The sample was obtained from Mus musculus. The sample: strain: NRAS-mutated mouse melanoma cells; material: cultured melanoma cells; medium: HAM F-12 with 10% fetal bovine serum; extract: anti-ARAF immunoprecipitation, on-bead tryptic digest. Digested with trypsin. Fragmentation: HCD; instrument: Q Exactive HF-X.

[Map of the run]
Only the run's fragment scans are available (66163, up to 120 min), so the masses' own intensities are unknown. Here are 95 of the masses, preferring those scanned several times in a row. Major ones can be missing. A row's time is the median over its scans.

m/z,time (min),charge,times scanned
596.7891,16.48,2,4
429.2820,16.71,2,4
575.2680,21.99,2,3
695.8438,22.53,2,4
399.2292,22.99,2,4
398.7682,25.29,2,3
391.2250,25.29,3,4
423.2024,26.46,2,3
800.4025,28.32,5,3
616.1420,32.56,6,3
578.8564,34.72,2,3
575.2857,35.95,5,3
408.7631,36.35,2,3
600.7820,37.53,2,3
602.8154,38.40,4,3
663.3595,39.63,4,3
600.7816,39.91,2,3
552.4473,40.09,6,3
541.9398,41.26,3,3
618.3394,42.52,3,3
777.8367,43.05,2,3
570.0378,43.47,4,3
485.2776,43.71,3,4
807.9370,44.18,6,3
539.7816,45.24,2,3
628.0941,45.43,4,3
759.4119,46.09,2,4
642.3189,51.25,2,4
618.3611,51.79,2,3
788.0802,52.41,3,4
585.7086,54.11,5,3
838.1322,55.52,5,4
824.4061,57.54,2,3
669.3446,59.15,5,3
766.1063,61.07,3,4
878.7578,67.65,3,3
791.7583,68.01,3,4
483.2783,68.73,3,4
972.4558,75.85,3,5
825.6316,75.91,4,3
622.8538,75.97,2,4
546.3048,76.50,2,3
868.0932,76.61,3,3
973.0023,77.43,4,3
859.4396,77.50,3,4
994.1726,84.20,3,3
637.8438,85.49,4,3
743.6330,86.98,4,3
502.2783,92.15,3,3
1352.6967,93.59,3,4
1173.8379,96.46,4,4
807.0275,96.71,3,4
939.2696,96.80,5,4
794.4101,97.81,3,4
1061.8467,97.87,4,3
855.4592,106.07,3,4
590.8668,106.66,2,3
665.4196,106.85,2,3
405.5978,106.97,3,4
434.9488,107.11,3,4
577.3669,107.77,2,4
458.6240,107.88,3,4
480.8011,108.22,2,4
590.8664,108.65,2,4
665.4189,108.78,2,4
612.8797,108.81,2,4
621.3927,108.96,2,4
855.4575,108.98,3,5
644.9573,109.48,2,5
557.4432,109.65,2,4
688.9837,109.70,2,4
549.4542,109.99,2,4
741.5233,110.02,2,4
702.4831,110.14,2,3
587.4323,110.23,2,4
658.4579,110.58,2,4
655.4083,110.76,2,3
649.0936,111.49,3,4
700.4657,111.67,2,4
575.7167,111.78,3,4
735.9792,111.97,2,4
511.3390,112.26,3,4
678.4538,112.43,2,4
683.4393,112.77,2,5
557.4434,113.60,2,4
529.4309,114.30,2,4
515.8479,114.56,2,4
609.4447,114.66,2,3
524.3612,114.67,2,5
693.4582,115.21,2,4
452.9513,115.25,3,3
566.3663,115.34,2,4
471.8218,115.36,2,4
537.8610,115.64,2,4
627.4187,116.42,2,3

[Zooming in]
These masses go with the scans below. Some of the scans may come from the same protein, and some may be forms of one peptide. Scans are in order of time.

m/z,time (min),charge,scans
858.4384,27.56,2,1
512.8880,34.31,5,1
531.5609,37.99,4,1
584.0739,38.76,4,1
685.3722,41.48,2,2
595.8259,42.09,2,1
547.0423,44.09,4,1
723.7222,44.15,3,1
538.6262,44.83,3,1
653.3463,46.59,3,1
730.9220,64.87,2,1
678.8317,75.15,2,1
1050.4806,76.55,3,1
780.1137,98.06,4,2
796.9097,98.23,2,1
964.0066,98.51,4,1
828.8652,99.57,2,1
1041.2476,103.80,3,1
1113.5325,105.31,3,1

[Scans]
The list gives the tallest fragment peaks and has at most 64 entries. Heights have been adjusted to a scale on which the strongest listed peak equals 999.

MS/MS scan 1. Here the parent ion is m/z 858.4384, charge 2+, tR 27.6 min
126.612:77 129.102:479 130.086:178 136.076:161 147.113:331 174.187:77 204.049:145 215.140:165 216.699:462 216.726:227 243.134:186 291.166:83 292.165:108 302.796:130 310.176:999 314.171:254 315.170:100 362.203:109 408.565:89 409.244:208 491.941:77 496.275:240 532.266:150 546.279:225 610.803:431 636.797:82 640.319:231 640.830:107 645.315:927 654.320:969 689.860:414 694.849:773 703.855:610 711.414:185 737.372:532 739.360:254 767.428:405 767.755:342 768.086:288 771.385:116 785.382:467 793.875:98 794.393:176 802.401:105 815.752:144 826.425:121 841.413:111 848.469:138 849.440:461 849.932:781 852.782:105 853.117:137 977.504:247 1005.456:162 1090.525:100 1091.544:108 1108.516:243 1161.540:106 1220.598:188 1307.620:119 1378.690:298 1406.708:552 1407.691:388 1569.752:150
Possible peptides:
* IEALQRHENESVYK, 99%
From: Importin subunit alpha-1 (Kpna2, P52293)
Labelled peaks: 129.102 -> y1-H2O, 130.086 -> y1-NH3, 136.076 -> imm Y, 147.113 -> y1, 215.140 -> a2, 243.134 -> b2, 292.165 -> y2-H2O, 310.176 -> y2, 314.171 -> b3, 409.244 -> y3, 496.275 -> y4, 546.279 -> b9^2, 610.803 -> b10^2, 636.797 -> y10-NH3^2, 645.315 -> y10^2, 654.320 -> b11^2, 694.849 -> b12-H2O^2, 703.855 -> b12^2, 711.414 -> b6, 737.372 -> y12^2, 739.360 -> y6, 785.382 -> b13^2, 848.469 -> b7, 849.440 -> p-H2O^2, 849.932 -> p-NH3^2, 977.504 -> b8, 1005.456 -> y8, 1091.544 -> b9, 1220.598 -> b10, 1307.620 -> b11, 1406.708 -> b12, 1569.752 -> b13

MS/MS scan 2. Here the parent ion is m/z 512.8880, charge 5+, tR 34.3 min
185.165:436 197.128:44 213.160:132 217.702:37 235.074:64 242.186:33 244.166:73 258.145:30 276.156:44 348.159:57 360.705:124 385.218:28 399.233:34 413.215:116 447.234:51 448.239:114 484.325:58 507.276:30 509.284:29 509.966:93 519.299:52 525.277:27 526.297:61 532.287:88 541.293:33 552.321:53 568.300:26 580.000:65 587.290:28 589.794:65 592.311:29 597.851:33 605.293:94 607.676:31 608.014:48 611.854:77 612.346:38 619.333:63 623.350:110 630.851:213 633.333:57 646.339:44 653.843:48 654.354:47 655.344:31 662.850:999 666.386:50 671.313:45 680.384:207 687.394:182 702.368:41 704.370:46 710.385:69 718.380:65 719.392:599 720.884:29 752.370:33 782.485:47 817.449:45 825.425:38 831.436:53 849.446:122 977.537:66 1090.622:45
Possible peptides:
* ARQITNTRPLAHPVVTTATFHTK, 90%
From: Selenocysteine insertion sequence-binding protein 2-like (Secisbp2l, Q6A098)
Labelled peaks: 385.218 -> y3, 509.284 -> p-H2O^5, 519.299 -> b14^3, 532.287 -> y4, 552.321 -> b15^3, 611.854 -> b11^2, 633.333 -> y5, 680.384 -> b12^2, 704.370 -> y6
Probably co-isolated: VLSM[+15.9949]LKEPPLHEK, charge 3, m/z 512.95; its peaks: 213.160 -> b2, 276.156 -> y2, 413.215 -> y3, 526.297 -> y4, 623.350 -> y5, 817.449 -> b7, 849.446 -> y7, 977.537 -> y8, 1090.622 -> y9

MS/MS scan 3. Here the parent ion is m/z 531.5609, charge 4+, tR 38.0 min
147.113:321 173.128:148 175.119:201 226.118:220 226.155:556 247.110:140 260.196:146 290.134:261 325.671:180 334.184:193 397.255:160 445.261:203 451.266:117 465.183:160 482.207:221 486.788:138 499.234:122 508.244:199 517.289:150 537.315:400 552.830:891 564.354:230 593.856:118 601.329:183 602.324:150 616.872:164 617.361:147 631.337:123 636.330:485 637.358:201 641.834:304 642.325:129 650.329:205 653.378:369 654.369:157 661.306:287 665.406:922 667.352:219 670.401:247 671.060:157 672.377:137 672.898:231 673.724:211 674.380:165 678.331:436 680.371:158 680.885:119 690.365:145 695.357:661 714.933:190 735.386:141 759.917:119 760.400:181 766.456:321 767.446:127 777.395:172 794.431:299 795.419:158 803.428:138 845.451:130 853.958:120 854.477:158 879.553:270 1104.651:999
Possible peptides:
* NGNRGPVVPKPQLLQQHIK, 99%
From: Selenocysteine insertion sequence-binding protein 2-like (Secisbp2l, Q6A098)
Labelled peaks: 147.113 -> y1, 226.118 -> int. PQ, 226.155 -> int. PK, 260.196 -> y2, 290.134 -> b6-NH3^2, 397.255 -> y3, 451.266 -> int. PKPQ, 482.207 -> b5-NH3, 499.234 -> b5, 552.830 -> y9^2, 564.354 -> int. PKPQL, 616.872 -> y10^2, 653.378 -> y5, 665.406 -> y11^2, 670.401 -> y18^3, 678.331 -> b7-NH3, 695.357 -> b7, 714.933 -> y12^2, 766.456 -> y6, 777.395 -> b8-NH3, 794.431 -> b8, 879.553 -> y7, 1104.651 -> y9

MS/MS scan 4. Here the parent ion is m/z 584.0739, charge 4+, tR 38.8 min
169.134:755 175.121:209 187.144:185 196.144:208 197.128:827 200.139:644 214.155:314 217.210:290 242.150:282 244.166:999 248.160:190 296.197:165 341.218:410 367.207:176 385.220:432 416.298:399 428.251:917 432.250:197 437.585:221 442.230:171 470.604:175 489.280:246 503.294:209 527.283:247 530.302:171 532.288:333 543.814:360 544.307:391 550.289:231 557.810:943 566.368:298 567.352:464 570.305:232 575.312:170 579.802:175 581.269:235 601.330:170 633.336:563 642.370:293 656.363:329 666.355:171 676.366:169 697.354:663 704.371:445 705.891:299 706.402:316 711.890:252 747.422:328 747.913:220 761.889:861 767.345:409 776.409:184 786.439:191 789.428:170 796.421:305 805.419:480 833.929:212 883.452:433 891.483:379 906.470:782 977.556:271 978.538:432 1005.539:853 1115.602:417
Compared with scan 2, this peptide measures about 227.14 Da lighter. The peaks in common include scan 2's y3, y4, y5 and y6.
Possible peptides:
* QITNTRPLAHPVVTTATFHTK, 99%
From: Selenocysteine insertion sequence-binding protein 2-like (Secisbp2l, Q6A098)
Labelled peaks: 214.155 -> a2, 242.150 -> b2, 248.160 -> y2, 296.197 -> int. PVV, 367.207 -> y3-H2O, 385.220 -> y3, 489.280 -> b9-H2O^2, 532.288 -> y4, 557.810 -> b10-H2O^2, 601.330 -> y11^2, 633.336 -> y5, 656.363 -> b12-NH3^2, 704.371 -> y6, 705.891 -> b13-NH3^2, 805.419 -> y7, 906.470 -> y8, 977.556 -> b9-H2O, 978.538 -> b9-NH3, 1005.539 -> y9, 1115.602 -> b10-NH3

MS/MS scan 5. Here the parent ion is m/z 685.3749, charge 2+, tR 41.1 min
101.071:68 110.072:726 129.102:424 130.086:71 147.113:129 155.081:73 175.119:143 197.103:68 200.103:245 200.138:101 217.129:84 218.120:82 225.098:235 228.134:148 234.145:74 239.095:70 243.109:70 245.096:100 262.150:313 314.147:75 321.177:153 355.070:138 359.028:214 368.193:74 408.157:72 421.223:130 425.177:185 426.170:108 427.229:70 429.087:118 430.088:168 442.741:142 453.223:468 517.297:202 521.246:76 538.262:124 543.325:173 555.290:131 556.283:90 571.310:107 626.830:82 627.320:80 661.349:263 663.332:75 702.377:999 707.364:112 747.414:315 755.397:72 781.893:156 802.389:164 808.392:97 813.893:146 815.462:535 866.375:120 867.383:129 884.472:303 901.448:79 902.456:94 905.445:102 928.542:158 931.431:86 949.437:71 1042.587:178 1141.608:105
Possible peptides:
* GAAQNIIPASTGAAK, 90%
From: Glyceraldehyde-3-phosphate dehydrogenase (Gapdh, P16858)
Labelled peaks: 101.071 -> a2, 129.102 -> y1-H2O, 130.086 -> y1-NH3, 147.113 -> y1, 200.103 -> b3, 200.138 -> y2-H2O, 314.147 -> int. AQN, 425.177 -> b5-NH3, 427.229 -> int. AQNI, 538.262 -> b6-NH3, 555.290 -> b6, 702.377 -> y8, 747.414 -> b8-H2O, 815.462 -> y9, 928.542 -> y10, 1042.587 -> y11

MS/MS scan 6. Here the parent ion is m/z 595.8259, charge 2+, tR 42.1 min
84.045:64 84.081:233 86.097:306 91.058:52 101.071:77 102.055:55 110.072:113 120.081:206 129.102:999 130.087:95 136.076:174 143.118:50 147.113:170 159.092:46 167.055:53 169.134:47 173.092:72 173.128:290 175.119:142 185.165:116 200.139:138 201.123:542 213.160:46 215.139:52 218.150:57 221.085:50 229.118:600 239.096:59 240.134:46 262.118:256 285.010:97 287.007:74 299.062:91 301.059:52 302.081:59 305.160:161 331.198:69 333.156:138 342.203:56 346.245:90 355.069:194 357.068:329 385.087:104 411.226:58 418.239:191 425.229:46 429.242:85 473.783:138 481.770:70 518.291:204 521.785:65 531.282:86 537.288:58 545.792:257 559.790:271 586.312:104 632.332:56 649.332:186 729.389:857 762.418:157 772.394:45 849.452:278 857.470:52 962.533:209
Possible peptides:
* VELSLMGDKAK, 99%
From: A-kinase anchor protein 1, mitochondrial (Akap1, O08715)
Labelled peaks: 84.045 -> imm E-H2O, 84.081 -> imm K-NH3, 86.097 -> imm L/I, 102.055 -> imm E, 129.102 -> y1-H2O, 130.087 -> y1-NH3, 147.113 -> y1, 200.139 -> y2-H2O, 201.123 -> a2, 218.150 -> y2, 229.118 -> b2, 342.203 -> b3, 346.245 -> y3, 411.226 -> b4-H2O, 425.229 -> y8^2, 481.770 -> y9^2, 518.291 -> y5, 537.288 -> y10-H2O^2, 649.332 -> y6, 762.418 -> y7, 849.452 -> y8, 962.533 -> y9

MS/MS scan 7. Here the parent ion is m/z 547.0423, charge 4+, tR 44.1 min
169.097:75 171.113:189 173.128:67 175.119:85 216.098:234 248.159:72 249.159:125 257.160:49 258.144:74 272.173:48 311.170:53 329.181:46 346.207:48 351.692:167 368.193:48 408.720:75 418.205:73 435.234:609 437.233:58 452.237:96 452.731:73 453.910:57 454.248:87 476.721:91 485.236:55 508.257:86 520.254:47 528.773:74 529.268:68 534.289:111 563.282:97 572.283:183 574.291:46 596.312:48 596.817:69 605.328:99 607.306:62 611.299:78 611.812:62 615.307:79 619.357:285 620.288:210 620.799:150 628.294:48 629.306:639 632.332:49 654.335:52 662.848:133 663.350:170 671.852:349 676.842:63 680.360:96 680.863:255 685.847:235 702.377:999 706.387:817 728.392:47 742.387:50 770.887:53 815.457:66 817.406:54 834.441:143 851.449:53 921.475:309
Possible peptides:
* LW[+31.9898]RDGRGAAQNIIPASTGAAK, 35%
From: Glyceraldehyde-3-phosphate dehydrogenase (Gapdh, P16858), if the peptide is right
Labelled peaks: 329.181 -> y4-NH3, 346.207 -> y4, 351.692 -> y8^2, 485.236 -> int. PASTGA, 508.257 -> b9^2, 534.289 -> y6, 563.282 -> b10-H2O^2, 572.283 -> b10^2, 605.328 -> y7, 620.799 -> b11-NH3^2, 629.306 -> b11^2, 676.842 -> b12-H2O^2, 680.360 -> b20^3, 685.847 -> b12^2, 702.377 -> y8, 742.387 -> b13^2, 815.457 -> y9

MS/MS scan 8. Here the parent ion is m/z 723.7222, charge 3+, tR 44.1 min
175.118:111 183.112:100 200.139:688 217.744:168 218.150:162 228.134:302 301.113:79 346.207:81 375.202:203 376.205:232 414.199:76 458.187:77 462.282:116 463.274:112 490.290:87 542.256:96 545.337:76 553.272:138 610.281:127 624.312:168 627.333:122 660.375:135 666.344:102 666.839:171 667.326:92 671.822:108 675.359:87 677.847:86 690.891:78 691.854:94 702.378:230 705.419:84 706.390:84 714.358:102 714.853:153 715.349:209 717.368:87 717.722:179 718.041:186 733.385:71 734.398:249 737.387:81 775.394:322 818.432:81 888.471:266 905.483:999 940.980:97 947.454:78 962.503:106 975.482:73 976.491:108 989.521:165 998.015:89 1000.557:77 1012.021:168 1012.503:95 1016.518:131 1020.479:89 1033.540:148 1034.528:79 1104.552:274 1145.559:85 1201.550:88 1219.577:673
Possible peptides:
* LW[+15.9949]RDGRGAAQNIIPASTGAAK, 35%
From: Glyceraldehyde-3-phosphate dehydrogenase (Gapdh, P16858), if the peptide is right
Labelled peaks: 200.139 -> y2-H2O, 218.150 -> y2, 346.207 -> y4, 677.847 -> b12^2, 702.378 -> y8, 717.722 -> p-H2O^3, 718.041 -> p-NH3^3, 734.398 -> b13^2, 818.432 -> b15^2, 940.980 -> b18^2, 976.491 -> b19^2, 1012.021 -> b20^2

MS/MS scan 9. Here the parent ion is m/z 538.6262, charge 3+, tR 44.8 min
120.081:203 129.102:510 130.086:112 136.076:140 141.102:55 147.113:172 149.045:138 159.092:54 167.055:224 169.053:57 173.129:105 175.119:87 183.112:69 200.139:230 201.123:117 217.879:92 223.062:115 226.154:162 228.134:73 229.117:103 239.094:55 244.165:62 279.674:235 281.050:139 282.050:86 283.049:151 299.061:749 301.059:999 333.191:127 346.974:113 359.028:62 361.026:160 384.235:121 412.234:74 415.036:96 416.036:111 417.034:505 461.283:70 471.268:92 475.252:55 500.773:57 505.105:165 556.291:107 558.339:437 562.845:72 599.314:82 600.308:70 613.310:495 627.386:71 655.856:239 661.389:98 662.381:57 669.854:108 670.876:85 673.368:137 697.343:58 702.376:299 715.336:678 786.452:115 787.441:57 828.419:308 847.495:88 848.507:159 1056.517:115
Possible peptides:
* RVQSEDLLDPKWK, 99%
From: DEAH (Asp-Glu-Ala-His) box polypeptide 37 (Dhx37, Q6NZL1)
Labelled peaks: 120.081 -> b2-NH3^2, 129.102 -> y1-H2O, 130.086 -> y1-NH3, 147.113 -> y1, 159.092 -> imm W, 279.674 -> y4^2, 333.191 -> y2, 384.235 -> b3, 412.234 -> int. PKW, 461.283 -> y3, 471.268 -> b4, 558.339 -> y4, 600.308 -> b5, 673.368 -> y5, 715.336 -> b6, 786.452 -> y6, 828.419 -> b7

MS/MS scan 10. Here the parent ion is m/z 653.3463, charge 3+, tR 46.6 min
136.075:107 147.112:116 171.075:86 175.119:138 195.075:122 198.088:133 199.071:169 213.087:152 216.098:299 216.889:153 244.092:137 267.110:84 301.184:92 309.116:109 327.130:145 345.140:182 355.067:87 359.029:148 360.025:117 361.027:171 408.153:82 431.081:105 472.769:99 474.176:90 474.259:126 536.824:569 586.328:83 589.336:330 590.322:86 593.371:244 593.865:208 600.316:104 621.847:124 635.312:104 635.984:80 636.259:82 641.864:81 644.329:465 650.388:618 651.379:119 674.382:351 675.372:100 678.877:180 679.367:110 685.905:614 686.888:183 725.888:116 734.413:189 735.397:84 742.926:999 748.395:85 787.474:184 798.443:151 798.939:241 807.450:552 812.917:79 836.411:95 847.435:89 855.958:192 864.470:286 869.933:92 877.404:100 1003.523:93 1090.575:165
Possible peptides:
* [+42.0106]-STNENANLPAARLNRFK, 99%
From: Importin subunit alpha-1 (Kpna2, P52293)
Labelled peaks: 147.112 -> y1, 198.088 -> int. TN-H2O, 213.087 -> b2-H2O, 216.098 -> int. TN, 244.092 -> int. NE, 327.130 -> b3-H2O, 345.140 -> b3, 536.824 -> y9^2, 593.371 -> y10^2, 650.388 -> y11^2, 685.905 -> y12^2, 734.413 -> y13-NH3^2, 742.926 -> y13^2, 798.443 -> y14-H2O^2, 798.939 -> y14-NH3^2, 807.450 -> y14^2, 855.958 -> y15-NH3^2, 864.470 -> y15^2

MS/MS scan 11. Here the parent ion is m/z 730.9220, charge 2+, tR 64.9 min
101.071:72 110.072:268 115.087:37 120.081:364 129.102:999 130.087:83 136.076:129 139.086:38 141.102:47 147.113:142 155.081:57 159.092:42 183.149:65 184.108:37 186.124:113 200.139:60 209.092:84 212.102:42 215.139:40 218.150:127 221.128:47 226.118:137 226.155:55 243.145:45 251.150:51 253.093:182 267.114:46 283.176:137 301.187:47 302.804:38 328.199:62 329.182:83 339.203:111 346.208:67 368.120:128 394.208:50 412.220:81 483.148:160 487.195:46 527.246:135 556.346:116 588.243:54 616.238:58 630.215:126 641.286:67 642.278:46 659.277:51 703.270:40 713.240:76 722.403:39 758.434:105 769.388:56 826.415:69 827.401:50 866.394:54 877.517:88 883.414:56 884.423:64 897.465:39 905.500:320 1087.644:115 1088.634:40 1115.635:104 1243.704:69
Possible peptides:
* ARGVNFLFPIQAK, 90%
From: Nucleolar RNA helicase 2 (Ddx21, Q9JIK5)
Labelled peaks: 101.071 -> imm Q, 120.081 -> imm F, 129.102 -> y1-H2O, 130.087 -> y1-NH3, 147.113 -> y1, 200.139 -> y2-H2O, 218.150 -> y2, 328.199 -> y3-H2O, 329.182 -> y3-NH3, 339.203 -> int. PIQ, 346.208 -> y3, 556.346 -> y5, 722.403 -> p-NH3^2, 758.434 -> b7, 905.500 -> b8, 1087.644 -> a10, 1115.635 -> b10, 1243.704 -> b11

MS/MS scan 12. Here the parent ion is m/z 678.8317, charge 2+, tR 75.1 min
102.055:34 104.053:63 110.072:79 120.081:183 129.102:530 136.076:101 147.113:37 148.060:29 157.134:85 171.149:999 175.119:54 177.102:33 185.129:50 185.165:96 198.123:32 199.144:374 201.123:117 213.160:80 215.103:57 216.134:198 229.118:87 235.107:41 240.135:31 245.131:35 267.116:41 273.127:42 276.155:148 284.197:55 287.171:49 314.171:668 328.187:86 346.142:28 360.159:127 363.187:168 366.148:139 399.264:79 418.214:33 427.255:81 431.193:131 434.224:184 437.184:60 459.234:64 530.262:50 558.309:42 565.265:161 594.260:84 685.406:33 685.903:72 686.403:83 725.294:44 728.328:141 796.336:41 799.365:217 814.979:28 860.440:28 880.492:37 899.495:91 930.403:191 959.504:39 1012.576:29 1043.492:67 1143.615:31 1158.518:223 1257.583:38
Possible peptides:
* VVDLMAYMASKE, 99%
From: Glyceraldehyde-3-phosphate dehydrogenase (Gapdh, P16858)
Labelled peaks: 102.055 -> imm E, 104.053 -> imm M, 136.076 -> imm Y, 148.060 -> y1, 171.149 -> a2, 198.123 -> int. SK-H2O, 199.144 -> b2, 201.123 -> int. DL-CO, 215.103 -> int. VD, 216.134 -> int. SK, 229.118 -> int. DL, 235.107 -> int. AY, 245.131 -> int. LM, 276.155 -> y2, 287.171 -> int. ASK, 314.171 -> b3, 328.187 -> int. VDL, 360.159 -> int. DLM, 363.187 -> y3, 366.148 -> int. MAY, 418.214 -> int. MASK, 427.255 -> b4, 431.193 -> int. DLMA, 434.224 -> y4, 437.184 -> int. AYMA, 565.265 -> y5, 728.328 -> y6, 799.365 -> y7, 930.403 -> y8, 1043.492 -> y9, 1158.518 -> y10, 1257.583 -> y11

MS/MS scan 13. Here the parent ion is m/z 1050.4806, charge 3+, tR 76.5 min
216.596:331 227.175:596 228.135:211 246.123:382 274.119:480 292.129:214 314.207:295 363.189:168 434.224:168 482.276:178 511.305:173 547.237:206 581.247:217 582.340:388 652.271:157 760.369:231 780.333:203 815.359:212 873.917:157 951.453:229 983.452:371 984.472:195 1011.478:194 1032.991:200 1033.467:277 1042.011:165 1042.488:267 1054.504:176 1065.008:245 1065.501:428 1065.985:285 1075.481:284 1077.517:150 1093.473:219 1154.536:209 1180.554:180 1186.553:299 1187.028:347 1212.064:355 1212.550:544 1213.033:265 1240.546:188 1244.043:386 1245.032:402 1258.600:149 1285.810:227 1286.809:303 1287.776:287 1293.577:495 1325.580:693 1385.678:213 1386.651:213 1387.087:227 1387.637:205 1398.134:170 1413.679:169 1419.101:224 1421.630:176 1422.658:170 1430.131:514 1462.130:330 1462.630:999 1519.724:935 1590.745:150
Possible peptides:
* LISWYDNEYGYSNRVVDLM[+15.9949]AYM[+15.9949]ASKE, 90%
From: Glyceraldehyde-3-phosphate dehydrogenase (Gapdh, P16858)
Labelled peaks: 227.175 -> b2, 314.207 -> b3, 363.189 -> y3, 434.224 -> y4, 482.276 -> b4-H2O, 760.369 -> b6-H2O, 815.359 -> y7, 951.453 -> y17-CH4SO^2, 983.452 -> y17^2, 1011.478 -> y9-CH4SO, 1075.481 -> y9, 1244.043 -> y21^2, 1293.577 -> y22-CH4SO^2, 1325.580 -> y22^2, 1430.131 -> y24-CH4SO^2, 1462.130 -> y24^2, 1462.630 -> y24^2 iso1

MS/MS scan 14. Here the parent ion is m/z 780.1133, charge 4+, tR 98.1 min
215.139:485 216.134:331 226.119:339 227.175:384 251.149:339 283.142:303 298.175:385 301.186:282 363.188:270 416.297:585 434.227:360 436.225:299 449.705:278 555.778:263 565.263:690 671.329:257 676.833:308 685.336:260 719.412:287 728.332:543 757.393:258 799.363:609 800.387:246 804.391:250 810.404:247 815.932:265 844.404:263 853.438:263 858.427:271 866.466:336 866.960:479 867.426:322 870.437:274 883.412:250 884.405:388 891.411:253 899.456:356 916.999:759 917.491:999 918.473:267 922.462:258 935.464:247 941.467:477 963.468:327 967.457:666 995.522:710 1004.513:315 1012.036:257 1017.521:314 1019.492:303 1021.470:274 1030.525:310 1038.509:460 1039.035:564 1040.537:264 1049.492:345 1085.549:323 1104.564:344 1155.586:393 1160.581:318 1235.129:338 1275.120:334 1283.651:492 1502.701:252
Relative to scan 13, the neutral mass is about 32.00 Da lighter. Recurring here: that scan's b2, y3 and y4. Shifted by that mass, divided by the ion's charge: scan 13's y17^2 to 967.457.
Possible peptides:
* LISWYDNEYGYSNRVVDLMAYMASKE, 90%
From: Glyceraldehyde-3-phosphate dehydrogenase (Gapdh, P16858)
Labelled peaks: 227.175 -> b2, 283.142 -> y5^2, 363.188 -> y3, 434.227 -> y4, 565.263 -> y5, 728.332 -> y6, 799.363 -> y7, 967.457 -> y17^2, 1021.470 -> b8, 1502.701 -> y25^2

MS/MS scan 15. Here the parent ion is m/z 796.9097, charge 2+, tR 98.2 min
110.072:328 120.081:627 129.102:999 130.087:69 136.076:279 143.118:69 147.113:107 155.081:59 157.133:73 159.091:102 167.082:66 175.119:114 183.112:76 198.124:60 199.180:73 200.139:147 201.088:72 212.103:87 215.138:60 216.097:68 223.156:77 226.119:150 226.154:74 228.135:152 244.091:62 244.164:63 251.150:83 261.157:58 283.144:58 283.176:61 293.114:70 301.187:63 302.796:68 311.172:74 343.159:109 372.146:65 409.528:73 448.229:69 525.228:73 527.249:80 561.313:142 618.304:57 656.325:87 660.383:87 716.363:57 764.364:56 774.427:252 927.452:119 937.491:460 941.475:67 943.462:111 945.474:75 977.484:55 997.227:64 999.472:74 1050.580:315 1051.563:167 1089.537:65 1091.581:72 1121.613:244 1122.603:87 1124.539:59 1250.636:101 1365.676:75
Possible peptides:
* GGLDEALYNVIAMAR, 99%
From: Selenocysteine insertion sequence-binding protein 2-like (Secisbp2l, Q6A098)
Labelled peaks: 136.076 -> imm Y, 175.119 -> y1, 200.139 -> a3, 228.135 -> b3, 343.159 -> b4, 448.229 -> y4, 525.228 -> b6-H2O, 561.313 -> y5, 656.325 -> b7, 660.383 -> y6, 774.427 -> y7, 937.491 -> y8, 1050.580 -> y9, 1121.613 -> y10, 1250.636 -> y11, 1365.676 -> y12

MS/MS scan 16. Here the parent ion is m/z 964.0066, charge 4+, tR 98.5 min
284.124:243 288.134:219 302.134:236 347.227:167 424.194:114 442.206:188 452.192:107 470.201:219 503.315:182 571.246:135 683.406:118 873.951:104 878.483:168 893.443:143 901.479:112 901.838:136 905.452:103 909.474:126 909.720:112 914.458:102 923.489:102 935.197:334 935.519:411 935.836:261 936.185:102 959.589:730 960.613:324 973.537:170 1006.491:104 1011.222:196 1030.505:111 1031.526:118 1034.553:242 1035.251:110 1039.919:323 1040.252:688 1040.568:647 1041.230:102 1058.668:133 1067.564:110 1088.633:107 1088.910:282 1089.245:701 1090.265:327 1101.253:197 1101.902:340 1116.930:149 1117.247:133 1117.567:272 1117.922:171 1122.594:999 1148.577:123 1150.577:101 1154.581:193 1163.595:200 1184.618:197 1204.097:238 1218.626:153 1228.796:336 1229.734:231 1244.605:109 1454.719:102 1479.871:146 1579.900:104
Possible peptides:
* EATWTM[+15.9949]SNITAGRQDQIQQVVNHGLVPFLVGVLSK, 90%
From: Importin subunit alpha-1 (Kpna2, P52293)
Labelled peaks: 284.124 -> b3-H2O, 302.134 -> b3, 347.227 -> y3, 470.201 -> b4-H2O, 503.315 -> y5, 571.246 -> b5-H2O, 683.406 -> y13^2, 935.197 -> y26^3, 959.589 -> y9, 1039.919 -> y29^3, 1040.252 -> y29^3 iso1, 1058.668 -> y10, 1088.910 -> y30^3, 1089.245 -> y30^3 iso1, 1117.567 -> b30^3, 1122.594 -> y31^3, 1184.618 -> y32^3, 1244.605 -> b22^2, 1479.871 -> y14

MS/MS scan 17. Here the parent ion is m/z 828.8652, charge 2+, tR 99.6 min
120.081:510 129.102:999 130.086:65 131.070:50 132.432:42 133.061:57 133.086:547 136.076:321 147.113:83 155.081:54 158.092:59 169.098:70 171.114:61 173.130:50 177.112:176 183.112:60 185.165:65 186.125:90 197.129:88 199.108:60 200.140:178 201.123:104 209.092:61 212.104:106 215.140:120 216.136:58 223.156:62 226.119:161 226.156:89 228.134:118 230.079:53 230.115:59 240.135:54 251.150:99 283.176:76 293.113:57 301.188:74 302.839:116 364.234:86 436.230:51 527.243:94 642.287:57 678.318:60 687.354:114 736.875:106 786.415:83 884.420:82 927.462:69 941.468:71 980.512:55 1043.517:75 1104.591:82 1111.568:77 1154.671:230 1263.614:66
Possible peptides: unassigned

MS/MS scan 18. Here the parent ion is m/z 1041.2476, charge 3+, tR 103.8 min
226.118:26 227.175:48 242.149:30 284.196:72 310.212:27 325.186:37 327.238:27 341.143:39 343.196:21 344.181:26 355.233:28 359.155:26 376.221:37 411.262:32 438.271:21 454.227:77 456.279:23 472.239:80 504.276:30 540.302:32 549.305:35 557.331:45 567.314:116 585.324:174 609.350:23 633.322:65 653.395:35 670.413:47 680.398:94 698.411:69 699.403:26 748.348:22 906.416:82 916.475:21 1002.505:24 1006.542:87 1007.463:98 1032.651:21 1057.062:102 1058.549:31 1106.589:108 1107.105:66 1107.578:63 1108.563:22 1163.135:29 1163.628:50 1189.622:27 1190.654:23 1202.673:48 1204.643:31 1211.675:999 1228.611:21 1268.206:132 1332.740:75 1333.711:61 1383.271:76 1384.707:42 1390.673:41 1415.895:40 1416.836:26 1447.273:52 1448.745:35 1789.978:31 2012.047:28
Possible peptides:
* LLGATELPIVTPALRAIGNIVTGTDEQTQK at M+2, 99%
From: Importin subunit alpha-1 (Kpna2, P52293)
Labelled peaks: 227.175 -> b2, 242.149 -> int. LGA, 284.196 -> b3, 310.212 -> int. PIV, 327.238 -> a4, 341.143 -> int. EQT-H2O, 343.196 -> int. LGAT, 344.181 -> int. TEL, 355.233 -> b4, 359.155 -> int. EQT, 376.221 -> y3, 411.262 -> int. PIVT, 438.271 -> b5-H2O, 456.279 -> b5, 504.276 -> y4, 557.331 -> a6, 567.314 -> b6-H2O, 585.324 -> b6, 633.322 -> y5, 670.413 -> a7, 680.398 -> b7-H2O, 698.411 -> b7, 748.348 -> y6, 906.416 -> y8, 1006.542 -> y19^2, 1007.463 -> y9, 1057.062 -> y20^2, 1106.589 -> y21^2, 1163.135 -> y22^2, 1163.628 -> y22^2 iso1, 1202.673 -> y23-H2O^2, 1211.675 -> y23^2, 1268.206 -> y24^2, 1332.740 -> y25^2, 1383.271 -> y26^2, 1390.673 -> y13, 1447.273 -> y28^2, 2012.047 -> y19

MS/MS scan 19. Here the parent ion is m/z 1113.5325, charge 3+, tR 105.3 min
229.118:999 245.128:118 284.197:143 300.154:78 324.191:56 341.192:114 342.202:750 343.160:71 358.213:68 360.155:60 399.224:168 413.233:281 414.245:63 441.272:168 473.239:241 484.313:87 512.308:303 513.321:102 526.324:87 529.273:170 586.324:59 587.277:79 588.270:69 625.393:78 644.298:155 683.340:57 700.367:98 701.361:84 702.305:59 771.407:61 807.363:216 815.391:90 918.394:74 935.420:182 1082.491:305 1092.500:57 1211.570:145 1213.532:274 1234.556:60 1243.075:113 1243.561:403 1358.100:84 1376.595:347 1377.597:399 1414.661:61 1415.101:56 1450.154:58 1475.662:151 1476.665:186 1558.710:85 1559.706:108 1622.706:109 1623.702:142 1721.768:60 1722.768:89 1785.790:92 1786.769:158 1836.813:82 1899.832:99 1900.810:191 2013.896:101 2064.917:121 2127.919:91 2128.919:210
Possible peptides:
* VEIVAINDPFIDLNYM[+15.9949]VYMFQYDSTHGK, 99%
From: Glyceraldehyde-3-phosphate dehydrogenase (Gapdh, P16858)
Labelled peaks: 229.118 -> b2, 245.128 -> int. PF, 284.197 -> int. IVA, 324.191 -> b3-H2O, 341.192 -> y3, 342.202 -> b3, 343.160 -> int. IND, 358.213 -> int. PFI, 360.155 -> int. DPF, 441.272 -> b4, 473.239 -> int. DPFI, 484.313 -> a5, 512.308 -> b5, 529.273 -> y5, 586.324 -> int. PFIDL, 625.393 -> b6, 644.298 -> y6, 700.367 -> int. PFIDLN, 807.363 -> y7, 918.394 -> y8-NH3, 935.420 -> y8, 1082.491 -> y9, 1213.532 -> y10, 1234.556 -> y20-NH3^2, 1243.075 -> y20^2, 1376.595 -> y11, 1377.597 -> y11 iso1, 1475.662 -> y12, 1476.665 -> y12 iso1, 1558.710 -> y13-CH4SO, 1559.706 -> b26-NH3^2, 1622.706 -> y13, 1623.702 -> y13 iso1, 1721.768 -> y14-CH4SO, 1722.768 -> y14-CH4SO iso1, 2127.919 -> y17, 2128.919 -> y17 iso1

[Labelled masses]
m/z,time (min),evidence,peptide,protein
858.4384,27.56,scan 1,IEALQRHENESVYK,Kpna2
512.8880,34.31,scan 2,ARQITNTRPLAHPVVTTATFHTK,Secisbp2l
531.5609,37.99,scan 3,NGNRGPVVPKPQLLQQHIK,Secisbp2l
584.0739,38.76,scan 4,QITNTRPLAHPVVTTATFHTK,Secisbp2l
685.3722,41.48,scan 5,GAAQNIIPASTGAAK,Gapdh
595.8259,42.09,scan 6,VELSLMGDKAK,Akap1
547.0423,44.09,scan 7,LW[+31.9898]RDGRGAAQNIIPASTGAAK (only a guess),"Gapdh, if the peptide is right"
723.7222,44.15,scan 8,LW[+15.9949]RDGRGAAQNIIPASTGAAK (only a guess),"Gapdh, if the peptide is right"
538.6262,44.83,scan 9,RVQSEDLLDPKWK,Dhx37
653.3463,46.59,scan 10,[+42.0106]-STNENANLPAARLNRFK,Kpna2
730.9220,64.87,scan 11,ARGVNFLFPIQAK,Ddx21
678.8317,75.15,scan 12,VVDLMAYMASKE,Gapdh
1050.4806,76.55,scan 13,LISWYDNEYGYSNRVVDLM[+15.9949]AYM[+15.9949]ASKE,Gapdh
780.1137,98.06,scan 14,LISWYDNEYGYSNRVVDLMAYMASKE,Gapdh
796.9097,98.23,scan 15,GGLDEALYNVIAMAR,Secisbp2l
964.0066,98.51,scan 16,EATWTM[+15.9949]SNITAGRQDQIQQVVNHGLVPFLVGVLSK,Kpna2
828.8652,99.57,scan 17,unlabelled,-
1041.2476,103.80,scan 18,LLGATELPIVTPALRAIGNIVTGTDEQTQK at M+2,Kpna2
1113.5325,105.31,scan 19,VEIVAINDPFIDLNYM[+15.9949]VYMFQYDSTHGK,Gapdh

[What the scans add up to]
- Scans 1, 10, 16 and 18: 4 peptides of Importin subunit alpha-1 (Kpna2, P52293). These scans cover residues 2-18, 301-330, 354-388 and 473-486 of its 529 residues.
- Scans 2, 3, 4 and 15: 4 peptides of Selenocysteine insertion sequence-binding protein 2-like (Secisbp2l, Q6A098). These scans cover residues 167-185, 504-526 and 745-759 of its 1086 residues.
- Scans 5, 12, 13, 14 and 19: 4 peptides of Glyceraldehyde-3-phosphate dehydrogenase (Gapdh, P16858). These scans cover residues 26-53, 199-213 and 308-333 of its 333 residues. Scans 7 and 8 may belong here too.